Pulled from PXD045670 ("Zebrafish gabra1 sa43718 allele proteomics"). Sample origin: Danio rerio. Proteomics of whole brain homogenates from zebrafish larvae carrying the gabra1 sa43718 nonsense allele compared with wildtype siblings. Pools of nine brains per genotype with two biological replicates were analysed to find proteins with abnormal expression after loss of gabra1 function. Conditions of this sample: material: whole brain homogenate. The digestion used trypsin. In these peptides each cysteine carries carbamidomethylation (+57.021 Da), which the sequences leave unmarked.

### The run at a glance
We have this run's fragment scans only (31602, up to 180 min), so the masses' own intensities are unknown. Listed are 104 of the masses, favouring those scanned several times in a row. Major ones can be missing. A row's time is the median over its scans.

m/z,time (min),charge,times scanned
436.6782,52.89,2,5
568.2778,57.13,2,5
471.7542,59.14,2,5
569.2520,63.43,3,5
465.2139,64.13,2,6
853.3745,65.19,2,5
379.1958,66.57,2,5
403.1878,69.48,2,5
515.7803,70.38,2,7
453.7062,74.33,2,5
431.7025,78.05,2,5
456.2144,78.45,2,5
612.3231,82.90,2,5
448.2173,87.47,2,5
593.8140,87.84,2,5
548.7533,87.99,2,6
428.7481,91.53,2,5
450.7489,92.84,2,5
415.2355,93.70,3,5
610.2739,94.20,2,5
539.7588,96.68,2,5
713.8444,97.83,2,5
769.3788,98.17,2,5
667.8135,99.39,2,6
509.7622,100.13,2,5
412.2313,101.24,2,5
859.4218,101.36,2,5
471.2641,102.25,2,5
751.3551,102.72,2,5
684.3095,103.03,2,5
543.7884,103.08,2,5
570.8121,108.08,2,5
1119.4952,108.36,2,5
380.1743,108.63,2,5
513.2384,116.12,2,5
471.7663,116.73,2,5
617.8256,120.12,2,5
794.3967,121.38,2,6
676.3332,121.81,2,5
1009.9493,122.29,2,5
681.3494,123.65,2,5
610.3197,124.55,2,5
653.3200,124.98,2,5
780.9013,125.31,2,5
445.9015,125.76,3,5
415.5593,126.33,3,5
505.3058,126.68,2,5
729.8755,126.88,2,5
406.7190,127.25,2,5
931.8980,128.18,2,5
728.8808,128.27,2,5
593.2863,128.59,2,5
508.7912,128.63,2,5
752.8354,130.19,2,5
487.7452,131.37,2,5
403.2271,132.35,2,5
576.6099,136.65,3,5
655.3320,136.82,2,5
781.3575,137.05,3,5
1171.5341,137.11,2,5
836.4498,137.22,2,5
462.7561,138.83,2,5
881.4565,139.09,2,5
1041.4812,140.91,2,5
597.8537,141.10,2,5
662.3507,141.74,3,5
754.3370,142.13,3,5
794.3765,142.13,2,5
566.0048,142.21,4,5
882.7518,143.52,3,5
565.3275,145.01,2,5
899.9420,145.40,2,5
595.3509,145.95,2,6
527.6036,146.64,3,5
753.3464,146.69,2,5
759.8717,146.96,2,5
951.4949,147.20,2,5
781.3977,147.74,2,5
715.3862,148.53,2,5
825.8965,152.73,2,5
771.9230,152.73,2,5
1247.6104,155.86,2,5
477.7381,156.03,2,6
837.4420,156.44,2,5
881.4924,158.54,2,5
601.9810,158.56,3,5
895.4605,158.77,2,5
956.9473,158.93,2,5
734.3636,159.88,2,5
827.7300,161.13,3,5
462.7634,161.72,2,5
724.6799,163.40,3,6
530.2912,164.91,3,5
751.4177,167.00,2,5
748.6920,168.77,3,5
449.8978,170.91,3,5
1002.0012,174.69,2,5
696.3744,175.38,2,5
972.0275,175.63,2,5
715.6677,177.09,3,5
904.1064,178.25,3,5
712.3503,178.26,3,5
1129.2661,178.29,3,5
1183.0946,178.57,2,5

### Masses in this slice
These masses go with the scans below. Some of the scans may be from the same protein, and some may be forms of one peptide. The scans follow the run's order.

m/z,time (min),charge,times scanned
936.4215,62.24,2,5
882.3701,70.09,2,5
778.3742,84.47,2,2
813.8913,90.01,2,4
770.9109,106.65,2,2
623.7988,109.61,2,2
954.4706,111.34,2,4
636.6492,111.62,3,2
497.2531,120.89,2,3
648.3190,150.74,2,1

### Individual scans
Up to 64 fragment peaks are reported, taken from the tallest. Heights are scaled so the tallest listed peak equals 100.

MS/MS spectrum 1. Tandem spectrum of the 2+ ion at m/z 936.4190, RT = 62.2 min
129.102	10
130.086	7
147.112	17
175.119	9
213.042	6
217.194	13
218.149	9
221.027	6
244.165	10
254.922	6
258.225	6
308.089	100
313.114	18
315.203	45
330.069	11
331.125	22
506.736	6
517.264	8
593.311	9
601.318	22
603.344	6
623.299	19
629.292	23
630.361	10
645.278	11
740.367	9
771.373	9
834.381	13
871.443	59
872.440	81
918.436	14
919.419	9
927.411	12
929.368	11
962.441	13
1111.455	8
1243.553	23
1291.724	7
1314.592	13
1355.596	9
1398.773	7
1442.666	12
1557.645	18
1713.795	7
Possible sequences:
  DSQVQAGSHQTTDSDPAK, 0.99
Labelled peaks: 315.203 (y3), 629.292 (b6), 1243.553 (y12), 331.125 (b3), 1557.645 (b15), 313.114 (b3-H2O), 147.112 (y1), 1314.592 (y13), 834.381 (y8), 962.441 (y9), 927.411 (p-H2O++), 1442.666 (y14), 129.102 (y1-H2O), 771.373 (y15++), 218.149 (y2), 1355.596 (b13), 517.264 (y5), 130.086 (y1-NH3)

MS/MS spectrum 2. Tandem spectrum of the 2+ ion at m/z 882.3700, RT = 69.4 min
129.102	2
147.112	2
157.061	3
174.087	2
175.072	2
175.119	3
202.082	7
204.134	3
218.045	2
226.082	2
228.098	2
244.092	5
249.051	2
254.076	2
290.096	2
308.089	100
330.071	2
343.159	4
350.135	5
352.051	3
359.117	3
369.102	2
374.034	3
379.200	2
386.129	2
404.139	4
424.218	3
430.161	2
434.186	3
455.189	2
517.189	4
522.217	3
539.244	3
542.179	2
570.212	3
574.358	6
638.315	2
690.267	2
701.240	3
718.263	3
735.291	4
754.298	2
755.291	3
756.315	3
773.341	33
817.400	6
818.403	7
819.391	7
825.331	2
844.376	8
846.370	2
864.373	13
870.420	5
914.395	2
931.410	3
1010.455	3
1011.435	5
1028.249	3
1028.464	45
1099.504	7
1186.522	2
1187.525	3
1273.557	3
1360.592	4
Possible sequences:
  NSSDSSSAPSAPNQDDGK, 0.99
Labelled peaks: 1028.464 (y10), 773.341 (y7), 844.376 (y8), 1099.504 (y11), 202.082 (b2), 1011.435 (y10-NH3), 404.139 (b4), 1360.592 (y14), 343.159 (SSAP internal), 570.212 (PNQDD internal), 1187.525 (y12 isotope), 1010.455 (y10-H2O), 434.186 (y4), 1273.557 (y13), 718.263 (b8-H2O), 204.134 (y2), 359.117 (QDD internal), 756.315 (y7-NH3), 931.410 (y9), 1186.522 (y12), 147.112 (y1), 386.129 (b4-H2O), 914.395 (y9-NH3), 174.087 (a2), 129.102 (y1-H2O), 290.096 (SSD internal), 455.189 (PNQD internal)

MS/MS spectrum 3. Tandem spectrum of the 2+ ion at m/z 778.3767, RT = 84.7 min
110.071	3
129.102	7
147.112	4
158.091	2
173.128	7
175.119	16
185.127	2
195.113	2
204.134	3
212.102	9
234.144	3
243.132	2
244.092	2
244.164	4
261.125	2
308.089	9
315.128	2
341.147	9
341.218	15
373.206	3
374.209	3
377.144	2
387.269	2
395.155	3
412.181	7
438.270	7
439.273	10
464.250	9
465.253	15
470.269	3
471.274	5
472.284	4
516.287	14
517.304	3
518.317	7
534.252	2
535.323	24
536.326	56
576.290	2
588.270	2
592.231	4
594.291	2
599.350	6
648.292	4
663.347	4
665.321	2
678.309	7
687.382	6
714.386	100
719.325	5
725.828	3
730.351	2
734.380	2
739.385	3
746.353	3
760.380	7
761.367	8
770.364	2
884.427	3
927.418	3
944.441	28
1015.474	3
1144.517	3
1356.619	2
Possible sequences:
  TVPNEAPQANGNESK, 0.90
Labelled peaks: 944.441 (y9), 129.102 (y1-H2O), 173.128 (a2), 678.309 (y13++), 719.325 (y7), 147.112 (y1), 648.292 (y6), 1015.474 (y10), 1144.517 (y11), 927.418 (y9-NH3), 234.144 (y2), 534.252 (y5), 594.291 (b6-H2O)

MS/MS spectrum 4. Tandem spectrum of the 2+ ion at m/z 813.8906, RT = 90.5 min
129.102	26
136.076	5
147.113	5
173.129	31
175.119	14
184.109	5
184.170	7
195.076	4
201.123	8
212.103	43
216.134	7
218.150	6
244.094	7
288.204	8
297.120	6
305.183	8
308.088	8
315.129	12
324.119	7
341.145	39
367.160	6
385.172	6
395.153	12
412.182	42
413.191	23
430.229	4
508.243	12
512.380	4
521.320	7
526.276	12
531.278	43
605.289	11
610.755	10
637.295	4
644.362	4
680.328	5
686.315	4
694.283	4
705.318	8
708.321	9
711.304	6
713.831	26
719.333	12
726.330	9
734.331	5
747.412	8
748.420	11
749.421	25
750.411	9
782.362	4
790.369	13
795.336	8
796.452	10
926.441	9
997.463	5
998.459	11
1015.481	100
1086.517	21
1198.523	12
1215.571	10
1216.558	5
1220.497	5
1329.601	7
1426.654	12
Relative to scan 3, this peptide measures about 71.03 Da heavier. Moved by the same mass: scan 3's y5 to 605.289 (y6 here), y6 to 719.333 (y7 here), y7 to 790.369 (y8 here), y9 to 1015.481 (y10 here), y10 to 1086.517 (y11 here).
Possible sequences:
  TVPNEAPQANGNESKA, 0.99
Labelled peaks: 1015.481 (y10), 412.182 (PNEA internal), 341.145 (PNE internal), 173.129 (a2), 713.831 (y14++), 1086.517 (y11), 790.369 (y8), 1198.523 (y12-NH3), 1426.654 (y14), 315.129 (NEA internal), 508.243 (y10++), 719.333 (y7), 998.459 (y10-NH3), 605.289 (y6), 1215.571 (y12), 305.183 (y3), 201.123 (b2), 705.318 (y14-NH3++), 1329.601 (y13), 297.120 (NEA-H2O internal), 218.150 (y2), 997.463 (y10-H2O), 637.295 (PNEAPQ internal)

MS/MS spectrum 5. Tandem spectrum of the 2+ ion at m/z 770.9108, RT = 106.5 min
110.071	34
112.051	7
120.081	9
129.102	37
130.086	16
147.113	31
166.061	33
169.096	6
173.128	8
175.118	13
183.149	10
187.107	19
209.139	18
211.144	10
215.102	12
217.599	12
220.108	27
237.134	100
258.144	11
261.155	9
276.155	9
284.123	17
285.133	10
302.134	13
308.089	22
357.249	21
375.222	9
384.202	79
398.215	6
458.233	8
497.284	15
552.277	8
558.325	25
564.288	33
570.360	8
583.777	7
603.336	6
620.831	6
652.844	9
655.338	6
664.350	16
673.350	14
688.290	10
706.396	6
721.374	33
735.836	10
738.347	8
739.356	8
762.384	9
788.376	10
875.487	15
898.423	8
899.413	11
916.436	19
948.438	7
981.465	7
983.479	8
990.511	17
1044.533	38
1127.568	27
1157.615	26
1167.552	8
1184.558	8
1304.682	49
Possible sequences:
  VHFIKQDDGGSPIK, 0.99
Labelled peaks: 237.134 (b2), 384.202 (b3), 1304.682 (y12), 1044.533 (y10), 129.102 (y1-H2O), 110.071 (imm. H), 721.374 (y13++), 147.113 (y1), 1157.615 (y11), 558.325 (y6), 357.249 (y3), 916.436 (y9), 209.139 (a2), 130.086 (y1-NH3), 497.284 (b4), 673.350 (y7), 899.413 (y9-NH3), 285.133 (HF internal), 788.376 (y8), 211.144 (PI internal), 183.149 (PI-CO internal), 652.844 (y12++), 120.081 (imm. F), 1184.558 (b11), 898.423 (y9-H2O), 583.777 (b11-H2O++), 655.338 (y7-H2O), 398.215 (HFI internal)

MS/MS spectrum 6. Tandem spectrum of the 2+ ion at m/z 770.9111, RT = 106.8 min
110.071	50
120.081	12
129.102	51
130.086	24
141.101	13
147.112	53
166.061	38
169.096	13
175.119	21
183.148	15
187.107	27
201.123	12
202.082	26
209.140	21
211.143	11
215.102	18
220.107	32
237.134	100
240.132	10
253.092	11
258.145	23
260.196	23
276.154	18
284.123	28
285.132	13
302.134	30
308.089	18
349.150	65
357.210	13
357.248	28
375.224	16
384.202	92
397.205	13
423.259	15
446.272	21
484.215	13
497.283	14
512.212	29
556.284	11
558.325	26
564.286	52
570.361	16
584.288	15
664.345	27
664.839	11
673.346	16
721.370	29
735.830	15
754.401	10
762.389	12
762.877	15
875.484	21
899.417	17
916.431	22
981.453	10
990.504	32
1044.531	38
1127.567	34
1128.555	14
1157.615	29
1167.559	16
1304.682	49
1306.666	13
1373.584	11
Same precursor as scan 5 and at about the same time. Shared peaks include that scan's y3, y6, y7, y9, y10, y11, y12 and y13++.
Possible sequences:
  VHFIKQDDGGSPIK, 0.99
Labelled peaks: 237.134 (b2), 384.202 (b3), 147.112 (y1), 129.102 (y1-H2O), 110.071 (imm. H), 1304.682 (y12), 1044.531 (y10), 721.370 (y13++), 1157.615 (y11), 357.248 (y3), 558.325 (y6), 202.082 (GGS internal), 130.086 (y1-NH3), 260.196 (y2), 916.431 (y9), 209.140 (a2), 899.417 (y9-NH3), 673.346 (y7), 183.148 (PI-CO internal), 497.283 (b4), 285.132 (HF internal), 120.081 (imm. F), 762.389 (p-NH3++), 211.143 (PI internal)

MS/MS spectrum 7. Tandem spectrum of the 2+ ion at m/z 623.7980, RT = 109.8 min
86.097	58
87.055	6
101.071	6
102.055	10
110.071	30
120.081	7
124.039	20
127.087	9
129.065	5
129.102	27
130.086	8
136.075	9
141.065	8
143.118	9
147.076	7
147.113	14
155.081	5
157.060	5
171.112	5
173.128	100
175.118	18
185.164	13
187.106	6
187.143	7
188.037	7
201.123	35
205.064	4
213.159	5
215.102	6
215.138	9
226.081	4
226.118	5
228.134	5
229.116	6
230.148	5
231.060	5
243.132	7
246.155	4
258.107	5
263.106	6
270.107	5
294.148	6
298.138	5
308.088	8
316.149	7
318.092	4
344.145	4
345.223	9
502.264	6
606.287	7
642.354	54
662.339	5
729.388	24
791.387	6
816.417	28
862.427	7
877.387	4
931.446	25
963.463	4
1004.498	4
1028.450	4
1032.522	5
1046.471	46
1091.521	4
Possible sequences:
  SLDDSSPAEVAR, 0.99
Labelled peaks: 173.128 (a2), 86.097 (imm. L/I), 642.354 (y6), 1046.471 (y10), 201.123 (b2), 816.417 (y8), 931.446 (y9), 729.388 (y7), 175.118 (y1), 102.055 (imm. E), 143.118 (VA-CO internal), 345.223 (y3), 316.149 (b3), 229.116 (LD internal), 171.112 (VA internal), 298.138 (b3-H2O), 231.060 (DD internal), 318.092 (DDS internal), 246.155 (y2), 344.145 (LDD internal)

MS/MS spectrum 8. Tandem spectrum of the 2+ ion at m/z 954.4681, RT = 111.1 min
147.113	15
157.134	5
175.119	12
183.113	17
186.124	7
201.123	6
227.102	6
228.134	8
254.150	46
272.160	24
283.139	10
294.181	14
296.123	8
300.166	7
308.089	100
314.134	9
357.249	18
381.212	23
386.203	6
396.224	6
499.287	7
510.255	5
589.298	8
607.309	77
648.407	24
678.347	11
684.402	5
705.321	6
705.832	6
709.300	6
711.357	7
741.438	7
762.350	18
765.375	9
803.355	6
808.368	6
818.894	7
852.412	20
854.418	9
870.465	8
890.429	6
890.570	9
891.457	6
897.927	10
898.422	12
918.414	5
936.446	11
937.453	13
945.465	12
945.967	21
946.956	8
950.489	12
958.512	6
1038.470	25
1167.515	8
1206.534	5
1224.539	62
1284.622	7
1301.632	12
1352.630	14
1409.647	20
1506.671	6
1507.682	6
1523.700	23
Possible sequences:
  ISAINGKGEGESSAPESFK, 0.99
Labelled peaks: 607.309 (y5), 1224.539 (y12), 254.150 (b3-H2O), 1038.470 (y10), 272.160 (b3), 381.212 (y3), 1523.700 (y15), 945.967 (p-H2O++ isotope), 1409.647 (y14), 852.412 (y8), 762.350 (y15++), 183.113 (b2-H2O), 147.113 (y1), 1352.630 (y13), 294.181 (y2), 945.465 (p-H2O++), 898.422 (y18++ isotope), 1301.632 (b14), 678.347 (y6), 897.927 (y18++), 765.375 (y7), 854.418 (y17++), 314.134 (PES internal), 870.465 (b9), 228.134 (IN internal), 1167.515 (y11), 589.298 (y5-H2O), 296.123 (PES-H2O internal), 300.166 (NGK internal), 818.894 (y16++), 186.124 (GK internal), 499.287 (b5), 201.123 (b2), 1507.682 (y15-NH3 isotope), 227.102 (PE internal), 386.203 (SAIN internal), 1506.671 (y15-NH3), 684.402 (b7), 1206.534 (y12-H2O), 510.255 (y4)

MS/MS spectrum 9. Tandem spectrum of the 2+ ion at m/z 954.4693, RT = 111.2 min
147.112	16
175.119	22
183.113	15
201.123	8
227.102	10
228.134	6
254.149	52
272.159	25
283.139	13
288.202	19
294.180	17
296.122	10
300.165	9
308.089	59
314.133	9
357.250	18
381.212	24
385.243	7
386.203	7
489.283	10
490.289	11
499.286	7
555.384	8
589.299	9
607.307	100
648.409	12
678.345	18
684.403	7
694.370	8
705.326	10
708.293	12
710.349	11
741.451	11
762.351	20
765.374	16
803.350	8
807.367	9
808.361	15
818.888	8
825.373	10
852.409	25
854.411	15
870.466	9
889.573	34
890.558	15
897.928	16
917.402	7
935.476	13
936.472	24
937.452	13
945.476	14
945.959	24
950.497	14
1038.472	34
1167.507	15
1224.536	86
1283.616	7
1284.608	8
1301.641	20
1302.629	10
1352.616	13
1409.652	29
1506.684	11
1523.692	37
Same precursor as scan 8 and at about the same time. Recurring here: scan 8's y11, y12, y14, y15, y15++, y16++, y17++ and y18++.
Possible sequences:
  ISAINGKGEGESSAPESFK, 0.99
Labelled peaks: 607.307 (y5), 1224.536 (y12), 254.149 (b3-H2O), 1523.692 (y15), 1038.472 (y10), 1409.652 (y14), 852.409 (y8), 272.159 (b3), 381.212 (y3), 945.959 (p-NH3++), 762.351 (y15++), 1301.641 (b14), 678.345 (y6), 357.250 (a4), 294.180 (y2), 147.112 (y1), 897.928 (y18++), 765.374 (y7), 1167.507 (y11), 183.113 (b2-H2O), 854.411 (y17++), 705.326 (y14++), 296.122 (PES-H2O internal), 227.102 (PE internal), 314.133 (PES internal), 589.299 (y5-H2O), 870.466 (b9), 300.165 (NGK internal), 818.888 (y16++), 201.123 (b2), 1284.608 (b14-NH3), 499.286 (b5), 684.403 (b7), 385.243 (b4), 1283.616 (b14-H2O), 386.203 (SAIN internal), 228.134 (IN internal)

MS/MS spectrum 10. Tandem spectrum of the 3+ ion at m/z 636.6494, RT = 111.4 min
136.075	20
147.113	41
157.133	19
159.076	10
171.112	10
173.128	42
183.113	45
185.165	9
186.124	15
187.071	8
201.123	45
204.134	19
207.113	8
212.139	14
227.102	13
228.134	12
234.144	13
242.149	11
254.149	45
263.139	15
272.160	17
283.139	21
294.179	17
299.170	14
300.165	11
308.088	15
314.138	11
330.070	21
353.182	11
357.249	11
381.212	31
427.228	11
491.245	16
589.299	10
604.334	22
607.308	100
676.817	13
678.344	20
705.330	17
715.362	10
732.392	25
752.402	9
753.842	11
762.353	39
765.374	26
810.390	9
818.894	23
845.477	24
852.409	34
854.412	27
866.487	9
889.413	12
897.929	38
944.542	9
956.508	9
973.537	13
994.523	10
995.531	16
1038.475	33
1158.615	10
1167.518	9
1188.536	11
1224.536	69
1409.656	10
The same neutral mass as scan 9, at another charge and at about the same time. The peaks in common include that scan's y11, y12, y14, y14++, y15++, y16++, y17++ and y18++.
Possible sequences:
  ISAINGKGEGESSAPESFK, 0.99
Labelled peaks: 607.308 (y5), 1224.536 (y12), 254.149 (b3-H2O), 201.123 (b2), 183.113 (b2-H2O), 173.128 (a2), 147.113 (y1), 762.353 (y15++), 897.929 (y18++), 852.409 (y8), 1038.475 (y10), 381.212 (y3), 854.412 (y17++), 765.374 (y7), 818.894 (y16++), 678.344 (y6), 294.179 (y2), 272.160 (b3), 705.330 (y14++), 186.124 (GK internal), 299.170 (AIN internal), 676.817 (y13++), 227.102 (PE internal), 889.413 (y18-NH3++), 228.134 (IN internal), 753.842 (y15-NH3++), 427.228 (b9-NH3++), 300.165 (NGK internal), 1409.656 (y14), 159.076 (SA internal), 589.299 (y5-H2O), 1167.518 (y11), 187.071 (GE internal)

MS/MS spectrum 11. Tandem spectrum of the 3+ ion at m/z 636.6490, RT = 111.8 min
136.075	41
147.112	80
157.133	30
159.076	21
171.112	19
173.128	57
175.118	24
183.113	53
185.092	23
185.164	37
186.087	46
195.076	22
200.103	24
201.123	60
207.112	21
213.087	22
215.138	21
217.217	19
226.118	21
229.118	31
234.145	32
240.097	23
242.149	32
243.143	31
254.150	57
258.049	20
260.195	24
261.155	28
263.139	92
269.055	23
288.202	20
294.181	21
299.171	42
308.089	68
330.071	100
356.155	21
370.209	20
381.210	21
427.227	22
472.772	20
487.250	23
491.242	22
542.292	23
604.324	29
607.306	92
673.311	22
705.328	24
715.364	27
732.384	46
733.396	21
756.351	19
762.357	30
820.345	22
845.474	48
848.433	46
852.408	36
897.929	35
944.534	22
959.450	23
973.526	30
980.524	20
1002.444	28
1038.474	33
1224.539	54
Same neutral mass as scan 9, at another charge. The peaks in common include scan 9's y3, y5, y8, y10, y12, y14++, y15++ and y18++.
Possible sequences:
  ISAINGKGEGESSAPESFK, 0.99
Labelled peaks: 607.306 (y5), 147.112 (y1), 201.123 (b2), 173.128 (a2), 254.150 (b3-H2O), 1224.539 (y12), 183.113 (b2-H2O), 299.171 (AIN internal), 852.408 (y8), 897.929 (y18++), 1038.474 (y10), 243.143 (GKG internal), 762.357 (y15++), 705.328 (y14++), 427.227 (b9-NH3++), 381.210 (y3), 294.181 (y2)

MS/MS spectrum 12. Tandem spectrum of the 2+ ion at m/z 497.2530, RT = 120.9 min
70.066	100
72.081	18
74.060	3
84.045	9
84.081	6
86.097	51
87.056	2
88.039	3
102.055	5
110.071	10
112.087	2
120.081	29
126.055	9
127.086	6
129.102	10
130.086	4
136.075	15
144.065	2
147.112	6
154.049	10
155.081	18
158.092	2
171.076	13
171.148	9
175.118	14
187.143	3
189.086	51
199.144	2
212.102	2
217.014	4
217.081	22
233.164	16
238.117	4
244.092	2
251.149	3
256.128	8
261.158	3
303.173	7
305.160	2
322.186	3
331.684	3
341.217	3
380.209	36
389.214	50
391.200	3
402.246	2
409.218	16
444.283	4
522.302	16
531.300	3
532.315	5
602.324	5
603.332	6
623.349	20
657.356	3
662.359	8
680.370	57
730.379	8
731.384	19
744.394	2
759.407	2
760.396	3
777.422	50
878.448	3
Possible sequences:
  SEPGTLSFR, 0.99
Labelled peaks: 70.066 (imm. P), 680.370 (y6), 86.097 (imm. L/I), 189.086 (a2), 389.214 (y7++), 777.422 (y7), 380.209 (y7-H2O++), 120.081 (imm. F), 217.081 (b2), 623.349 (y5), 155.081 (PG internal), 522.302 (y4), 409.218 (y3), 175.118 (y1), 84.045 (imm. E-H2O), 662.359 (y6-H2O), 256.128 (PGT internal), 303.173 (y5-H2O++), 127.086 (PG-CO internal), 102.055 (imm. E), 238.117 (PGT-H2O internal), 322.186 (y2), 74.060 (imm. T), 331.684 (y6-H2O++), 760.396 (y7-NH3), 305.160 (y2-NH3), 112.087 (imm. R-NH3), 759.407 (y7-H2O), 158.092 (y1-NH3)

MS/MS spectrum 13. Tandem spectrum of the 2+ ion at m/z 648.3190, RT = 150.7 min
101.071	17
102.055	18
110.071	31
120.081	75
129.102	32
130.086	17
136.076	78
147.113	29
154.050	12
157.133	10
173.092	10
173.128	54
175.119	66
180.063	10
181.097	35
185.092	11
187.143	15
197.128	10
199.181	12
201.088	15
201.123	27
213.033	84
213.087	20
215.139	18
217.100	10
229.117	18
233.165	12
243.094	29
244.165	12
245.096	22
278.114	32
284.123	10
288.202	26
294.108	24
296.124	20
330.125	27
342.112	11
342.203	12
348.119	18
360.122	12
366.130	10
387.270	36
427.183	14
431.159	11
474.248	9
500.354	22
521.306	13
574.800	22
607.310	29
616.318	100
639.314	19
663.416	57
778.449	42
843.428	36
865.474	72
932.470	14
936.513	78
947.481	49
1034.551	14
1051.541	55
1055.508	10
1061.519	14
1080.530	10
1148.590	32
Possible sequences:
  M[Oxidation]PDASDYIVLR, 0.99
Labelled peaks: 616.318 (p-CH4SO++), 136.076 (imm. Y), 936.513 (y8), 865.474 (y7), 175.119 (y1), 663.416 (y5), 1051.541 (y9), 778.449 (y6), 387.270 (y3), 181.097 (b2-CH4SO), 1148.590 (y10), 288.202 (y2), 574.800 (y10++), 245.096 (b2), 500.354 (y4), 296.124 (b3-CH4SO), 639.314 (p-H2O++), 348.119 (SDY-H2O internal), 360.122 (b3), 342.112 (b3-H2O), 431.159 (b4), 284.123 (PDA internal), 217.100 (a2), 366.130 (SDY internal)

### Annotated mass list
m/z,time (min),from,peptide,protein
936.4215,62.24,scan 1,DSQVQAGSHQTTDSDPAK,ncam1a
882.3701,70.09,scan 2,NSSDSSSAPSAPNQDDGK,ncam1a
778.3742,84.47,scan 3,TVPNEAPQANGNESK,ncam1a
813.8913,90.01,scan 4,TVPNEAPQANGNESKA,ncam1a
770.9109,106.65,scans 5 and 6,VHFIKQDDGGSPIK,ncam1a
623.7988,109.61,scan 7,SLDDSSPAEVAR,ncam1a
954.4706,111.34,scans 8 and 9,ISAINGKGEGESSAPESFK,ncam1a
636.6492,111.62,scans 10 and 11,ISAINGKGEGESSAPESFK,ncam1a
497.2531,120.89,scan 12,SEPGTLSFR,ncam1a
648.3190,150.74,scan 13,M[Oxidation]PDASDYIVLR,ncam1a

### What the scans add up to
- Scans 1, 2, 3, 4, 5, 6, 7, 8, 9, 10, 11, 12 and 13: 9 peptides of Neural cell adhesion molecule 1a isoform X3 (ncam1a, A0AB32TG64). These scans cover residues 567-585, 615-628, 648-658, 679-687, 882-893, 910-945 and 968-983 of its 983 residues.